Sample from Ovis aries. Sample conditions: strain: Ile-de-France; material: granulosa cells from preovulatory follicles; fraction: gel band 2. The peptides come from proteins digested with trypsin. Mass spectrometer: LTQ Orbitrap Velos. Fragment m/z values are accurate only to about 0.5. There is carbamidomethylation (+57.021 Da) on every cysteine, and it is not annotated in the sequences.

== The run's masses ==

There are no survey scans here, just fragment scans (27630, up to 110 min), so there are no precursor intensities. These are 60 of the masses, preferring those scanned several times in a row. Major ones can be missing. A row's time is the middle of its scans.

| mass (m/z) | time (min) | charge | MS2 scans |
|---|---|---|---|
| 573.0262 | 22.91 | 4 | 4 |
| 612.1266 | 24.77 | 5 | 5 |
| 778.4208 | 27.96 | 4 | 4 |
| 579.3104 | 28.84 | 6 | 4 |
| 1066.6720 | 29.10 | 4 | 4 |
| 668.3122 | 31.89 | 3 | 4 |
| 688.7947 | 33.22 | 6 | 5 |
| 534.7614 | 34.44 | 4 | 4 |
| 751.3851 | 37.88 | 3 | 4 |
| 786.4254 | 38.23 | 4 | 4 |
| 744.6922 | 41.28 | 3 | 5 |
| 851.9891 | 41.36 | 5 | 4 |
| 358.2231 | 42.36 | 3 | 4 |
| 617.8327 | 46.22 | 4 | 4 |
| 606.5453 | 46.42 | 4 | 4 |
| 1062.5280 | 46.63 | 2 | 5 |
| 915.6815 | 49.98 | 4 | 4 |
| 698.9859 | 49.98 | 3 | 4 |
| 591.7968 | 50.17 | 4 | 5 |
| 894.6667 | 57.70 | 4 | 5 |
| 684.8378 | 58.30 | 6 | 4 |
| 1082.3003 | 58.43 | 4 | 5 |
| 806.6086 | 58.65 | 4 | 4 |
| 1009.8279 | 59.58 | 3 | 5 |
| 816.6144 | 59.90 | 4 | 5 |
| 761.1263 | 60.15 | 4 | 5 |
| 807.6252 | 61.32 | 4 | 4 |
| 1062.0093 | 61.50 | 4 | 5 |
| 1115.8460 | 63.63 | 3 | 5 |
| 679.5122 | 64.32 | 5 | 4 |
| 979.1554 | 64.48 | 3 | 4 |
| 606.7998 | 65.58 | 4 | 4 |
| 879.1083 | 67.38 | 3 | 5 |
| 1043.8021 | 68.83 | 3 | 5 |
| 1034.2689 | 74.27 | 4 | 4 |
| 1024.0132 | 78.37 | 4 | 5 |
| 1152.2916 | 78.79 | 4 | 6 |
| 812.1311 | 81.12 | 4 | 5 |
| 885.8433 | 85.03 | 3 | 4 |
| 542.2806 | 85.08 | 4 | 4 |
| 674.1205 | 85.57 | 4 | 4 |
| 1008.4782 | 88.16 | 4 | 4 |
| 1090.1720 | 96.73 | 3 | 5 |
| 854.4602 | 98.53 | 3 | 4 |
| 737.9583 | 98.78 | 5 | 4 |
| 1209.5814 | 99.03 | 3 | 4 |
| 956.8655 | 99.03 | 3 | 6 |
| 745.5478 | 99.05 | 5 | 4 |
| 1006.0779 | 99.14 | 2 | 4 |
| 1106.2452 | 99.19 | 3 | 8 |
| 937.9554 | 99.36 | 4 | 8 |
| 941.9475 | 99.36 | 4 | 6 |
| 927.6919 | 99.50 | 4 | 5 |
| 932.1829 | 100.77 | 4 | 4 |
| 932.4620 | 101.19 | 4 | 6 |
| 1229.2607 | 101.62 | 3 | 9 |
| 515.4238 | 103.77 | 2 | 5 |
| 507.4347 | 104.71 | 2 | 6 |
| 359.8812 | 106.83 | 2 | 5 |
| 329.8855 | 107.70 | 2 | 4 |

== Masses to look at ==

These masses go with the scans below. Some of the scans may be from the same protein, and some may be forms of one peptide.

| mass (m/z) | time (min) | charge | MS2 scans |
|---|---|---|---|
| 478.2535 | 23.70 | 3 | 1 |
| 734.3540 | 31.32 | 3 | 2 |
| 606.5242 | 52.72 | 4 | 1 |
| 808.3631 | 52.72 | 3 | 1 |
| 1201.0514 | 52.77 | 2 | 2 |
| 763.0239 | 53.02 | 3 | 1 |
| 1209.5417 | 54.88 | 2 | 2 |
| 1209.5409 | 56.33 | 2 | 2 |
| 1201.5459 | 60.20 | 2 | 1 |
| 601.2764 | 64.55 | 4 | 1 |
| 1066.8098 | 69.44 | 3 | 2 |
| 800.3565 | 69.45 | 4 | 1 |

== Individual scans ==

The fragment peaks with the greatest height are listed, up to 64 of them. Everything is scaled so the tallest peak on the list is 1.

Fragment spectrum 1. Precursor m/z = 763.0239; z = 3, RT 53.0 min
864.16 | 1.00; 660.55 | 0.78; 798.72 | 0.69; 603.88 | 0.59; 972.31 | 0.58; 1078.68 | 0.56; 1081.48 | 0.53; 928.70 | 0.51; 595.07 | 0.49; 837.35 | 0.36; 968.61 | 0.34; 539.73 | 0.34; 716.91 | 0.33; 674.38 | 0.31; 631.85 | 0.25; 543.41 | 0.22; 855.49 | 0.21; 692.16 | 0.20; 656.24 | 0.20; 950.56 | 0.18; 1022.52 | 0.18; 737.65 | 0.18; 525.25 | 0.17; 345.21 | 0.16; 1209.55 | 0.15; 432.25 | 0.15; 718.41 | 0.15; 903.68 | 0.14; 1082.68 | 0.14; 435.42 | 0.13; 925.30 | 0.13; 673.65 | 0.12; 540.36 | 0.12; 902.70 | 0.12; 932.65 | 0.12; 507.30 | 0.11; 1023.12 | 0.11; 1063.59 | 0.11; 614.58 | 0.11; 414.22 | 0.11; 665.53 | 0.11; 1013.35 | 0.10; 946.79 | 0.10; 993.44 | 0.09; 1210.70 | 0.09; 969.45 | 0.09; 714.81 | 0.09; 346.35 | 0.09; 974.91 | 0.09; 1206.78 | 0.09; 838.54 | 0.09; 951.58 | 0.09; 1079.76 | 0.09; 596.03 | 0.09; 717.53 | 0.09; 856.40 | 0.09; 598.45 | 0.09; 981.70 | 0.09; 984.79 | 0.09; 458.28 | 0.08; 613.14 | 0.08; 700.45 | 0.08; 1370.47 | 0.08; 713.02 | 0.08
Annotation:
b4 345.21
b5-18 414.22
b5 432.25
y3 435.42
y10-18^2 595.07
y10^2 603.88
y11^2 660.55
b7-18 674.38
b7 692.16
y12^2 716.91
b13^2 718.41
y6 737.65
y13^2 798.72
b8-18 837.35
b8-18+i 838.54
b8 855.49
b8+i 856.40
y14^2 864.16
y15^2 928.70
b9-18 950.56
b9-18+i 951.58
b9 968.61
b9+i 969.45
y16^2 972.31
y8 981.70
y17^2 1022.52
b10-18 1063.59
y9 1078.68
y9+i 1079.76
b10 1081.48
b10+i 1082.68
y10 1206.78
b11 1209.55
b11+i 1210.70
Possible peptides:
1) GGETSEMYLIQPEDSSKPYR: 0.99
Source protein: Fibrinogen beta chain (JEQ12_007054, A0A836CUX2)

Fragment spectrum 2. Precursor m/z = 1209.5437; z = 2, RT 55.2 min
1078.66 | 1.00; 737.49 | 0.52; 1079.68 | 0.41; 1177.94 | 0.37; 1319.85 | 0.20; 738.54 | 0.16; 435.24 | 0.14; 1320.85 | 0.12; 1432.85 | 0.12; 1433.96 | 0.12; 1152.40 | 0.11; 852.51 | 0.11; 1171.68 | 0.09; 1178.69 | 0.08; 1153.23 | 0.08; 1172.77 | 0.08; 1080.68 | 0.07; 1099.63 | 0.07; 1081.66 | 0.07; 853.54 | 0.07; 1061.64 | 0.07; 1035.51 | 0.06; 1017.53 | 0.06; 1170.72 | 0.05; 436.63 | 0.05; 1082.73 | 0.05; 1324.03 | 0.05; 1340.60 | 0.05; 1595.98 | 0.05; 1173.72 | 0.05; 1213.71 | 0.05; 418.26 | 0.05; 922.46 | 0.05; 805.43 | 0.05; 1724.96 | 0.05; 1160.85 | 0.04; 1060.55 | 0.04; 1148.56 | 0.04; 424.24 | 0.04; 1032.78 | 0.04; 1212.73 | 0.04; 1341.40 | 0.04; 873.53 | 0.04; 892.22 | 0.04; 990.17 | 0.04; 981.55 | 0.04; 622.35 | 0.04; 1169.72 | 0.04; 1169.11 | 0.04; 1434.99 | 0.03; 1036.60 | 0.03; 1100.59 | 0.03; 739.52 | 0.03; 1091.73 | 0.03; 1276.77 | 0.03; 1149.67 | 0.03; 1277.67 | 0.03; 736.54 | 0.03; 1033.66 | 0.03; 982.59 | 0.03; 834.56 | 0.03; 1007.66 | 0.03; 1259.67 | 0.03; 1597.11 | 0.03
Against scan 1, this peptide measures about 131.02 Da heavier. The peaks in common include that scan's y3, y6, y8 and y9. Moved by the same mass: that scan's b9 to 1099.63 (b10 here), b10 to 1212.73 (b11 here), b11 to 1340.60 (b12 here).
Annotation:
y3-17 418.26
y3 435.24
y6 737.49
y6+i 738.54
b8-18 805.43
y7-18 834.56
y7 852.51
y7+i 853.54
y8 981.55
y9-18 1060.55
y9-17 1061.64
y9 1078.66
y9+i 1079.68
b10 1099.63
b10+i 1100.59
y20^2 1152.40
b11 1212.73
y11 1319.85
y11+i 1320.85
b12 1340.60
y12 1432.85
y12+i 1433.96
y13 1595.98
y13+i 1597.11
y14-18 1724.96
Possible peptides:
1) N[Deamidated]GGETSEM[Oxidation]YLIQPEDSSKPYR: 0.75
Source protein: Fibrinogen beta chain (JEQ12_007054, A0A836CUX2), if the peptide is right

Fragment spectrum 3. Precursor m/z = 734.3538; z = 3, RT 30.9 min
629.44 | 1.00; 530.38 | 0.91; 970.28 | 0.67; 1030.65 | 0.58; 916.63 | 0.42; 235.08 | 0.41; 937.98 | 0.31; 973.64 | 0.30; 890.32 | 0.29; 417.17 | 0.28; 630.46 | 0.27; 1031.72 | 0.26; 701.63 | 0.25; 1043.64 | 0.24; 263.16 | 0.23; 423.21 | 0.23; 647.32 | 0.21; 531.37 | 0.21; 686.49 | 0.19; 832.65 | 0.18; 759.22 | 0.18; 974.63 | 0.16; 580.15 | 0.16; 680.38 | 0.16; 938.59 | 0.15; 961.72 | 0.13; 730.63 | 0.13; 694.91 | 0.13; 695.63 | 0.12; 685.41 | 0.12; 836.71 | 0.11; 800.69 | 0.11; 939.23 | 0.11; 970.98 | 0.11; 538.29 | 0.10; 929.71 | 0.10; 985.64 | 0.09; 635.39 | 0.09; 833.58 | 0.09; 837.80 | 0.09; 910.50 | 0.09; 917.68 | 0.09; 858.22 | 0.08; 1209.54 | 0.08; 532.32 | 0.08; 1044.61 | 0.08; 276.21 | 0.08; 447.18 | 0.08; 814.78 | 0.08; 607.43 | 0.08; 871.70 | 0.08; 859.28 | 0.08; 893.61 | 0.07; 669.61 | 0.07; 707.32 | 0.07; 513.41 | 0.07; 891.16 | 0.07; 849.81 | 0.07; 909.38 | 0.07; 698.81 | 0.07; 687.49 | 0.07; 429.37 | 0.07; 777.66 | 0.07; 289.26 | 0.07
Annotation:
a2 235.08
b2 263.16
y2 289.26
y3 417.17
b3 423.21
y4 530.38
y4+i 531.37
b4 538.29
y10^2 580.15
y5 629.44
y5+i 630.46
y16^3 647.32
b5 685.41
y12^2 694.91
y17^3 701.63
y6 730.63
y13^2 759.22
y14^2 832.65
b14^2 836.71
y15^2 890.32
y7 916.63
y7+i 917.68
y16^2 970.28
y8 973.64
y8+i 974.63
y9 1030.65
y9+i 1031.72
Possible peptides:
1) VYCDM[Oxidation]KTEKGGWTVIQNR: 0.99
Source protein: Fibrinogen beta chain (JEQ12_007054, A0A836CUX2)

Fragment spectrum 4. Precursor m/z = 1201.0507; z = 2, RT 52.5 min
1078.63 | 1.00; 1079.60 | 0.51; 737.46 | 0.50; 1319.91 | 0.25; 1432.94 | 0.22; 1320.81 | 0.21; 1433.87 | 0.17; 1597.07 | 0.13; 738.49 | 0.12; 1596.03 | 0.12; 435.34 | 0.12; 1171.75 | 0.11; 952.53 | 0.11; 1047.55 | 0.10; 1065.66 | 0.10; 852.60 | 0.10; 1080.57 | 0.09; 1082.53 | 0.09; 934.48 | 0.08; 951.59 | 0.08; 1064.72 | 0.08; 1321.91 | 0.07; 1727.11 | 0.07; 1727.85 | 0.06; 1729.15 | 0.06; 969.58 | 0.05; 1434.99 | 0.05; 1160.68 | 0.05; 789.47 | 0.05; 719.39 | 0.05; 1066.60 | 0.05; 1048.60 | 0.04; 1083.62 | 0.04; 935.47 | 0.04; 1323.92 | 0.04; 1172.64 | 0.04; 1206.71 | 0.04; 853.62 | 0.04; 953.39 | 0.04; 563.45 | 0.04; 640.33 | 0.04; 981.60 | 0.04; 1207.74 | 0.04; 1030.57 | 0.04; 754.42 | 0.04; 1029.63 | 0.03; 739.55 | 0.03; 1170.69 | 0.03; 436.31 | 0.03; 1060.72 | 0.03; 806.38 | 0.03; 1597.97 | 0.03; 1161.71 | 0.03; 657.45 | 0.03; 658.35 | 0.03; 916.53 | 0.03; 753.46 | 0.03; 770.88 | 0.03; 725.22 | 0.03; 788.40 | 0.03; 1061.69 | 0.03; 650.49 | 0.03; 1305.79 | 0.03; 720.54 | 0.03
Compared with scan 1, the neutral mass is about 114.04 Da heavier. The peaks in common include that scan's y3, y6, y8, y9 and y10. Shifted by that mass: that scan's b7 to 806.38 (b8 here), b8 to 969.58 (b9 here), b9 to 1082.53 (b10 here), b11 to 1323.92 (b12 here).
Annotation:
y3 435.34
y3+i 436.31
y4 563.45
y5 650.49
b7-18 657.45
y6 737.46
y6+i 738.49
b8-18 788.40
b8-17 789.47
b8 806.38
y7 852.60
y7+i 853.62
b9-18 951.59
b9-17 952.53
b9-17+i 953.39
b9 969.58
y8 981.60
y9-18 1060.72
b10-18 1064.72
b10-17 1065.66
b10-17+i 1066.60
y9 1078.63
y9+i 1079.60
b10 1082.53
b10+i 1083.62
y10 1206.71
y10+i 1207.74
b12-18 1305.79
y11 1319.91
y11+i 1320.81
b12 1323.92
y12 1432.94
y12+i 1433.87
y13 1596.03
y13+i 1597.07
y14 1727.11
Possible peptides:
1) NGGETSEMYLIQPEDSSKPYR: 0.99
Source protein: Fibrinogen beta chain (JEQ12_007054, A0A836CUX2)

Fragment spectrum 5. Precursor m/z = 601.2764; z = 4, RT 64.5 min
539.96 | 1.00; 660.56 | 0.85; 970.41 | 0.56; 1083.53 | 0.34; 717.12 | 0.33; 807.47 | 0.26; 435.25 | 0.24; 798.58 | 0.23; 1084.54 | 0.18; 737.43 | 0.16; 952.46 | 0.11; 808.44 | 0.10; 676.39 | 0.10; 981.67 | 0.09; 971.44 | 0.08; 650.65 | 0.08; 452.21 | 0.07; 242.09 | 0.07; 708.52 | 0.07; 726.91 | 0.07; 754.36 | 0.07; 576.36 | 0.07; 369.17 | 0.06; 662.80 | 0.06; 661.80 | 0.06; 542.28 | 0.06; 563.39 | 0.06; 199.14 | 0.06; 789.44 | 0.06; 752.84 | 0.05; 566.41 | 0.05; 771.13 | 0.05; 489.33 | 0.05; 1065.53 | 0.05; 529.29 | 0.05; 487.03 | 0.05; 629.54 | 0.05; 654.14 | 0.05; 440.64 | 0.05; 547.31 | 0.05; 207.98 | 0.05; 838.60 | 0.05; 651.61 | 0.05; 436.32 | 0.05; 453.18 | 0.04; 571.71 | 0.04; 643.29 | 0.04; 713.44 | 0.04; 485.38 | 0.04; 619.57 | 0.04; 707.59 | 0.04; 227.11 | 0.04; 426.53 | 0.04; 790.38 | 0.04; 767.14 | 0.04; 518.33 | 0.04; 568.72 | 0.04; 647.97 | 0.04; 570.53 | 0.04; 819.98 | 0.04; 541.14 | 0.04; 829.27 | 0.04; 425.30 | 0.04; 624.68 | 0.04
Relative to scan 4, this peptide measures about 0.99 Da heavier. Recurring here: that scan's y3, y4, y6 and y8.
Annotation:
y3 435.25
y3+i 436.32
b6-18 529.29
y9^2 539.96
b6 547.31
y4 563.39
y11^2 660.56
b7 676.39
y12^2 717.12
y6 737.43
y13^2 798.58
b8 807.47
b8+i 808.44
b9-18 952.46
b9 970.41
b9+i 971.44
y8 981.67
b10 1083.53
b10+i 1084.54
Possible peptides:
1) N[Deamidated]GGETSEMYLIQPEDSSKPYR: 0.95
Source protein: Fibrinogen beta chain (JEQ12_007054, A0A836CUX2)

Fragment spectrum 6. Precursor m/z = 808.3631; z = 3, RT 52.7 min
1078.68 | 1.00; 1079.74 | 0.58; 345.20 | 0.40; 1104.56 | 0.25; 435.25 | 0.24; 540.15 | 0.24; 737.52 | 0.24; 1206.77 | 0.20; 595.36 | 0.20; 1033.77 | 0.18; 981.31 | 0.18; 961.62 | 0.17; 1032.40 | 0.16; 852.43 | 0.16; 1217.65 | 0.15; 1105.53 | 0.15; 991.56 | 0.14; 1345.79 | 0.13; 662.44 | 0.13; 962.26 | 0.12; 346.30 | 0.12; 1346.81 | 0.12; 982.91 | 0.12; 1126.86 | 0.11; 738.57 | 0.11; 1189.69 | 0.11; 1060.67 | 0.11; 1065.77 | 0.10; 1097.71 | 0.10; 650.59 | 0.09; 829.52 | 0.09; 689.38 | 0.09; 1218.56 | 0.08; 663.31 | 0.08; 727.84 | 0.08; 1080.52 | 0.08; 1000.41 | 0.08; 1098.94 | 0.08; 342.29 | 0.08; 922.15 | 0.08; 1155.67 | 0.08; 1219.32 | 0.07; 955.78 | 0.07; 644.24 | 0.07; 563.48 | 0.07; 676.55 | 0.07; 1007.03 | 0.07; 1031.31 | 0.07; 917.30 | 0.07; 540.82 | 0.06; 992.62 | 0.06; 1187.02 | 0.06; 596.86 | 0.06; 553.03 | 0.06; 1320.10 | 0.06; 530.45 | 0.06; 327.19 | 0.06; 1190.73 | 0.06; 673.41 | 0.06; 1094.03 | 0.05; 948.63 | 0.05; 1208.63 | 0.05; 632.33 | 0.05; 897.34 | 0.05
Against scan 4, this peptide measures about 21.98 Da heavier. Recurring here: that scan's y3, y4, y5, y6, y7, y9 and y10. Moved by the same mass: that scan's b9 to 991.56, b10 to 1104.56, b12 to 1345.79.
Annotation:
y3 435.25
y9^2 540.15
b10^2 553.03
y4 563.48
y5 650.59
b12^2 673.41
y6 737.52
y6+i 738.57
y7 852.43
b17-18^2 922.15
y16^2 982.91
b9 991.56
b9+i 992.62
y17^2 1033.77
y9-18 1060.67
y9 1078.68
y9+i 1079.74
b10 1104.56
b10+i 1105.53
y19^2 1126.86
y10-17 or a11 1189.69
y10 1206.77
b11 1217.65
b11+i 1218.56
b12 1345.79
b12+i 1346.81
Possible peptides:
1) NGGETSEMYLIQPEDSSKPYR with a sodium ion in place of a proton (+21.982 Da) (unlocalised): 0.90
Source protein: Fibrinogen beta chain (JEQ12_007054, A0A836CUX2)

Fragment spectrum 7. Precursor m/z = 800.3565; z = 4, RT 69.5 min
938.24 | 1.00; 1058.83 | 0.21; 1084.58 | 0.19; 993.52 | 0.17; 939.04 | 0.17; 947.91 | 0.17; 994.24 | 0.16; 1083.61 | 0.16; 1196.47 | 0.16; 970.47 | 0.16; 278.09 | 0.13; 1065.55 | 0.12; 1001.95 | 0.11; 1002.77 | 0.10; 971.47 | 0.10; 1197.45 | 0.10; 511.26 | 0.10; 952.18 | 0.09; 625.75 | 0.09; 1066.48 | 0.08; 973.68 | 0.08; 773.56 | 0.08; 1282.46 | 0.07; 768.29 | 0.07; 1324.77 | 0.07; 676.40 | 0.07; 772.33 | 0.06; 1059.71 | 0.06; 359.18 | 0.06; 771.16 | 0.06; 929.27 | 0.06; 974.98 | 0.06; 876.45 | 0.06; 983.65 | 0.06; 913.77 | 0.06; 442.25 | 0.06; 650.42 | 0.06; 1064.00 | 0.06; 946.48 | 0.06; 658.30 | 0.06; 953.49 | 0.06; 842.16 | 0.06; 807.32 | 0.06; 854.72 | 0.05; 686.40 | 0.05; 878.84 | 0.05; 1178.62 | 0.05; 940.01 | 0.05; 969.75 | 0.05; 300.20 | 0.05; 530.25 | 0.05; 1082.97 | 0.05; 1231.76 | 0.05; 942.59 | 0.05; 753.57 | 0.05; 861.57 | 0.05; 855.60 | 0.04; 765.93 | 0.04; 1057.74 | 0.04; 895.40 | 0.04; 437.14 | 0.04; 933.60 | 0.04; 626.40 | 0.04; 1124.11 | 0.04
Relative to scan 5, the neutral mass is about 796.32 Da heavier. The peaks in common include that scan's b7, b8, b9 and b10. Shifted by that mass, divided by the ion's charge: scan 5's y3 to 1231.76 (y9 here), y9^2 to 938.24 (y15^2 here), y11^2 to 1058.83 (y17^2 here).
Annotation:
y2 278.09
b4 359.18
b5-18 442.25
b6-17 530.25
y15^3 625.75
b7-18 658.30
b7 676.40
b8 807.32
y15^2 938.24
y23^3 947.91
b9 970.47
y16^2 1001.95
y17^2 1058.83
b10-18 1065.55
b10 1083.61
b11-18 1178.62
b11 or y19^2 1196.47
y9 1231.76
b12 1324.77
Possible peptides:
1) N[Deamidated]GGETSEMYLIQPEDSSKPYRVYCDMK: 0.85
Source protein: Fibrinogen beta chain (JEQ12_007054, A0A836CUX2)

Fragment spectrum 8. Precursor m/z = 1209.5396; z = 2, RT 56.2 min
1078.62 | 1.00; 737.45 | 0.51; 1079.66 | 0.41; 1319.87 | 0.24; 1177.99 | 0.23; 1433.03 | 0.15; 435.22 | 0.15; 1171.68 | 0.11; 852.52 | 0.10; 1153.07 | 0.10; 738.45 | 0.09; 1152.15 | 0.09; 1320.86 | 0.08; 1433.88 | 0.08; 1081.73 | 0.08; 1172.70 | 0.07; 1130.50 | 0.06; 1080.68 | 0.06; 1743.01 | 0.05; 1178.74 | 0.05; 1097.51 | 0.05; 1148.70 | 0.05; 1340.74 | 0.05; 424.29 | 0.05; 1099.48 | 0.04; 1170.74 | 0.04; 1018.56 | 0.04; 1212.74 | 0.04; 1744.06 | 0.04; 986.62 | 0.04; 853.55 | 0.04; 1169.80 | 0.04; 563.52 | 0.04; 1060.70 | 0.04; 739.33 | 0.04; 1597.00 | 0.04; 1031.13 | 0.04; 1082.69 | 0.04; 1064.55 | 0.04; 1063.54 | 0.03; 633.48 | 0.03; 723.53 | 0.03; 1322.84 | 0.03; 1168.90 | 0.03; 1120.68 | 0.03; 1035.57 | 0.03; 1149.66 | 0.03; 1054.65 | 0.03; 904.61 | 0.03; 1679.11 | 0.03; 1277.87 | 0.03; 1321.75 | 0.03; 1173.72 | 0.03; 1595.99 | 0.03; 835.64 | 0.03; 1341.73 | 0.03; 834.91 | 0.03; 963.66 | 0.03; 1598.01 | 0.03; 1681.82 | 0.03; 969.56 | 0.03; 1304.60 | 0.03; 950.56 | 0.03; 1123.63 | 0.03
Relative to scan 5, this peptide measures about 15.99 Da heavier. The peaks in common include scan 5's y3, y4 and y6. Shifted by that mass: scan 5's b9 to 986.62, b10 to 1099.48.
Annotation:
y3 435.22
y4 563.52
y5-17 633.48
y6 737.45
y6+i 738.45
y7-17 835.64
y7 852.52
y7+i 853.55
y8-18 963.66
b9-17 969.56
b9 986.62
y9-18 1060.70
y9 1078.62
y9+i 1079.66
b10 1099.48
y19^2 1123.63
y20^2 1152.15
b11 1212.74
y11 1319.87
y11+i 1320.86
b12 1340.74
b12+i 1341.73
y12 1433.03
y12+i 1433.88
y13 1595.99
b15 1681.82
y14 1743.01
y14+i 1744.06
Possible peptides:
1) N[Deamidated]GGETSEM[Oxidation]YLIQPEDSSKPYR: 0.90
Source protein: Fibrinogen beta chain (JEQ12_007054, A0A836CUX2)

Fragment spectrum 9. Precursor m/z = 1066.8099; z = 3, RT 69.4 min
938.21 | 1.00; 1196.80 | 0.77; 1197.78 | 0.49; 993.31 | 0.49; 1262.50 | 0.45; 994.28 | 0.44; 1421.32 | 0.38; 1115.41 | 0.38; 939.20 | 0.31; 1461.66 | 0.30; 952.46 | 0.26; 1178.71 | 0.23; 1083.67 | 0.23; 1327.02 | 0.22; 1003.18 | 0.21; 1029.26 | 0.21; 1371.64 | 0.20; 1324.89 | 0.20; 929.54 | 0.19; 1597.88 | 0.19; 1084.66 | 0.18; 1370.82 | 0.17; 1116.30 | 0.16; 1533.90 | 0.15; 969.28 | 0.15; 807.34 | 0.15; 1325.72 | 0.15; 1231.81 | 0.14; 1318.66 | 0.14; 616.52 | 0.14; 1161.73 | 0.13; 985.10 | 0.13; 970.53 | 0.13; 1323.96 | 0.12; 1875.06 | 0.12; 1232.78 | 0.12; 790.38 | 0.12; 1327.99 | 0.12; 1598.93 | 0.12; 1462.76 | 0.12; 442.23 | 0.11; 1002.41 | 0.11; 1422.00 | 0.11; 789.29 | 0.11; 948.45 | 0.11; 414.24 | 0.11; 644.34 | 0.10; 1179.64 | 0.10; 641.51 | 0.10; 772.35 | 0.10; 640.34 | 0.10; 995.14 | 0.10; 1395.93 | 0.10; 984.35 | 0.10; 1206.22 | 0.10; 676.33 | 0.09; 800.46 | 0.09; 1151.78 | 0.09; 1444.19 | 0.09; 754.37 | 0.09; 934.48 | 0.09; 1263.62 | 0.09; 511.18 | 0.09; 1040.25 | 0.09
Annotation:
y9^2 616.52
b7 676.33
b8-17 790.38
b8 807.34
y15^2 938.21
b9-18 952.46
y16-18^2 993.31
y16^2 1002.41
b10 1083.67
b10+i 1084.66
y18^2 1115.41
b11-18 1178.71
b11-18+i 1179.64
b11 or y19^2 1196.80
y9 1231.81
y9+i 1232.78
y20^2 1262.50
b23^2 1323.96
b12 1324.89
b12+i 1325.72
y21^2 1327.02
b13 1422.00
y12 1533.90
y15 1875.06
Possible peptides:
1) N[Deamidated]GGETSEMYLIQPEDSSKPYRVYCDMK: 0.35
2) NGGETSEMYLIQ[Deamidated]PEDSSKPYRVYCDMK: 0.10
Positional isomers that this scan does not fully resolve.
Source protein: Fibrinogen beta chain (JEQ12_007054, A0A836CUX2), if the peptide is right

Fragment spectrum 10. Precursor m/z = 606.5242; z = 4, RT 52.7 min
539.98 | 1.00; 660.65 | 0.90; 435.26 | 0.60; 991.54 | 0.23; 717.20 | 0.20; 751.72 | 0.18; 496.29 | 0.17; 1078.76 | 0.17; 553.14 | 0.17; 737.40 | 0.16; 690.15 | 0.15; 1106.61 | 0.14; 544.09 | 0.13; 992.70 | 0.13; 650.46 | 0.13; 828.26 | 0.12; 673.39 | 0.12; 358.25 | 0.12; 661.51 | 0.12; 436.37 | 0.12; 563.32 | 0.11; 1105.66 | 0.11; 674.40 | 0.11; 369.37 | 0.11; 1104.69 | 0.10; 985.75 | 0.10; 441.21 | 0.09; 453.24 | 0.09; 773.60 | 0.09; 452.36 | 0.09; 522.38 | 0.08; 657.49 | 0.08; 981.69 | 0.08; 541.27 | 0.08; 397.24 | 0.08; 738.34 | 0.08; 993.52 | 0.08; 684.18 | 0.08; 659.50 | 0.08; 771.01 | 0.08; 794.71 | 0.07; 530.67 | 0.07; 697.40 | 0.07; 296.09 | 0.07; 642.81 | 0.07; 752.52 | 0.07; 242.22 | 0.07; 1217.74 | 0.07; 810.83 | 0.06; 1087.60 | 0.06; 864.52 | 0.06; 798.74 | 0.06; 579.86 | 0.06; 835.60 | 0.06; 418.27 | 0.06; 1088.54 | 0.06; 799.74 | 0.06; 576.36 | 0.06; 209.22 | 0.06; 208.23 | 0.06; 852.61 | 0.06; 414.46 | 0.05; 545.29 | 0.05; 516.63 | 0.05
The same neutral mass as scan 6, in a different charge state and at about the same time. The peaks in common include scan 6's b12^2, y3, y4, y5, y6, y7, y9 and y9^2.
Annotation:
b4 358.25
y6^2 369.37
y3-17 418.27
y3 435.26
y3+i 436.37
b5-18 441.21
y9^2 539.98
b10-18^2 544.09
b10^2 553.14
y4 563.32
y5 650.46
y11^2 660.65
b12^2 673.39
b7 697.40
y12^2 717.20
y6 737.40
y6+i 738.34
y19^3 751.72
y13^2 798.74
b8 828.26
y7 852.61
y8 981.69
b9 991.54
b9+i 992.70
y9 1078.76
b10 1104.69
b11 1217.74
Possible peptides:
1) NGGETSEMYLIQPEDSSKPYR with a sodium ion in place of a proton (+21.982 Da) (unlocalised): 0.90
Source protein: Fibrinogen beta chain (JEQ12_007054, A0A836CUX2)

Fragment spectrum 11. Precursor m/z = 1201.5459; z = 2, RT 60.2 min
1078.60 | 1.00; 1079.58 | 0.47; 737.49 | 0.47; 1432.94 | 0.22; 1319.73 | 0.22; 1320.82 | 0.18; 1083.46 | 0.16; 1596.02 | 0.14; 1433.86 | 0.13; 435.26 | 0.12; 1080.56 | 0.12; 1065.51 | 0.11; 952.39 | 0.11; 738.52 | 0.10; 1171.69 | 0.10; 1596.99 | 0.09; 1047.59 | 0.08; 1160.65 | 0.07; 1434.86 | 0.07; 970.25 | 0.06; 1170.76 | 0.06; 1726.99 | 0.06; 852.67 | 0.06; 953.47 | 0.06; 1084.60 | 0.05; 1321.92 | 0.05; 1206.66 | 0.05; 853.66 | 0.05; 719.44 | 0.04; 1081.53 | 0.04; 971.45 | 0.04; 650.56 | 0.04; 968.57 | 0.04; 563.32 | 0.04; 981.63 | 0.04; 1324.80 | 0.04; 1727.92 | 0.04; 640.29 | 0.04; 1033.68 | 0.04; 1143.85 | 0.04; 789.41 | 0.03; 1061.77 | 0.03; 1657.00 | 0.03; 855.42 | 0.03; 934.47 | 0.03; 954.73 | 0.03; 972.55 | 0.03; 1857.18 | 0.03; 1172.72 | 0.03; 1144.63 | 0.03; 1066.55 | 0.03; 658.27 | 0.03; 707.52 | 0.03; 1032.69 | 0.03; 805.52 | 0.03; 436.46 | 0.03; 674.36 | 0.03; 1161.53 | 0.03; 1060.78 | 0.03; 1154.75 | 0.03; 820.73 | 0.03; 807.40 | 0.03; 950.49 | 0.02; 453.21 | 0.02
Same neutral mass as scan 5, at another charge, but 4 min earlier. The peaks in common include scan 5's b8, b9, b10, y3, y4, y6 and y8.
Annotation:
y3 435.26
y4 563.32
y5 650.56
b7-18 658.27
y6-18 719.44
y6 737.49
y6+i 738.52
b8-18 789.41
b8 807.40
y7 852.67
b9-18 952.39
b9 970.25
y8 981.63
b10-18 1065.51
y9 1078.60
y9+i 1079.58
b10 1083.46
b10+i 1084.60
y10 1206.66
y11 1319.73
y11+i 1320.82
b12 1324.80
y12 1432.94
y12+i 1433.86
y13 1596.02
y13+i 1596.99
y14 1726.99
y14+i 1727.92
Possible peptides:
1) N[Deamidated]GGETSEMYLIQPEDSSKPYR: 0.70
Source protein: Fibrinogen beta chain (JEQ12_007054, A0A836CUX2), if the peptide is right

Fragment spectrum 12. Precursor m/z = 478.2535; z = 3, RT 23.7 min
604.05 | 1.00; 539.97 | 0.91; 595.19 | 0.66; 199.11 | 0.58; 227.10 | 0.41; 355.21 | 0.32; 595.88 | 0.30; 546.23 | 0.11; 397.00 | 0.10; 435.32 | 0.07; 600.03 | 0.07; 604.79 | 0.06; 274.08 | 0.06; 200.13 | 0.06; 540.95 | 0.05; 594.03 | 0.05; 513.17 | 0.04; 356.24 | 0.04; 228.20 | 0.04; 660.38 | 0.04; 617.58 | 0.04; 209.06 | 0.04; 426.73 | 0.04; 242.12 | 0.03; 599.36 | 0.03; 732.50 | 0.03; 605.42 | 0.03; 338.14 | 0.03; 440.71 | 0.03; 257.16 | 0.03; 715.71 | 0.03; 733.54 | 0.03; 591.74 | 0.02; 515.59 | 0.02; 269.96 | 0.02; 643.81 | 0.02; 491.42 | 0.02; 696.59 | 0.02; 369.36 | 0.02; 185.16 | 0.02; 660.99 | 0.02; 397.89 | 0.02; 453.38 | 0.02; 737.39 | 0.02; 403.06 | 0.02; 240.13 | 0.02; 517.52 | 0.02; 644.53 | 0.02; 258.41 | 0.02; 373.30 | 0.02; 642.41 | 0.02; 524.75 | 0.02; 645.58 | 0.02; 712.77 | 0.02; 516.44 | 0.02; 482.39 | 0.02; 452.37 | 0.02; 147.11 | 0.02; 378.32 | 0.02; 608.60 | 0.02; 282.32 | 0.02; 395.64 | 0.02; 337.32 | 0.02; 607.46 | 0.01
Relative to scan 1, this peptide measures about 854.31 Da lighter. Recurring here: that scan's y6, y10^2 and y11^2. Moved by the same mass: scan 1's b10 to 227.10 (b2 here), b11 to 355.21 (b3 here).
Annotation:
a2 199.11
b2 227.10
b3 355.21
b3+i 356.24
y6^2 369.36
y10-18^3 397.00
y9^2 539.97
y4-17 546.23
y10^2 604.05
y11^2 660.38
y6 737.39
Possible peptides:
1) LIQPEDSSKPYR: 0.99
Source protein: Fibrinogen beta chain (JEQ12_007054, A0A836CUX2)

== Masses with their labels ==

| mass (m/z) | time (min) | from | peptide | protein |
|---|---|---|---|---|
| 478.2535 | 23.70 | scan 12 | LIQPEDSSKPYR | Fibrinogen beta chain (A0A836CUX2) |
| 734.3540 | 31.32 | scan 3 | VYCDM[Oxidation]KTEKGGWTVIQNR | Fibrinogen beta chain (A0A836CUX2) |
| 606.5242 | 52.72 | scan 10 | NGGETSEMYLIQPEDSSKPYR, carrying a sodium ion in place of a proton (+21.982 Da) at an undetermined site | Fibrinogen beta chain (A0A836CUX2) |
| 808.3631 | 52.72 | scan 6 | NGGETSEMYLIQPEDSSKPYR and a sodium ion in place of a proton (+21.982 Da), position not fixed by the fragments | Fibrinogen beta chain (A0A836CUX2) |
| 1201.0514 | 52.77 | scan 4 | NGGETSEMYLIQPEDSSKPYR | Fibrinogen beta chain (A0A836CUX2) |
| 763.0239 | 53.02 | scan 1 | GGETSEMYLIQPEDSSKPYR | Fibrinogen beta chain (A0A836CUX2) |
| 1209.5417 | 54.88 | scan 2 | N[Deamidated]GGETSEM[Oxidation]YLIQPEDSSKPYR (uncertain) | Fibrinogen beta chain (A0A836CUX2), if the peptide is right |
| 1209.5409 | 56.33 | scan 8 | N[Deamidated]GGETSEM[Oxidation]YLIQPEDSSKPYR | Fibrinogen beta chain (A0A836CUX2) |
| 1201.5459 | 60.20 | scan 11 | N[Deamidated]GGETSEMYLIQPEDSSKPYR (uncertain) | Fibrinogen beta chain (A0A836CUX2), if the peptide is right |
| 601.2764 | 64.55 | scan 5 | N[Deamidated]GGETSEMYLIQPEDSSKPYR | Fibrinogen beta chain (A0A836CUX2) |
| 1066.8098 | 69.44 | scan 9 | N[Deamidated]GGETSEMYLIQPEDSSKPYRVYCDMK (only a guess) | Fibrinogen beta chain (A0A836CUX2), if the peptide is right |
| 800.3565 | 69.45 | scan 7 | N[Deamidated]GGETSEMYLIQPEDSSKPYRVYCDMK | Fibrinogen beta chain (A0A836CUX2) |

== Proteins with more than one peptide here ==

- Scans 1, 3, 4, 5, 6, 7, 8, 10 and 12: 5 peptides of Fibrinogen beta chain (JEQ12_007054, A0A836CUX2). These scans cover residues 250-288 of its 494 residues. Scans 2, 9 and 11 may belong here too.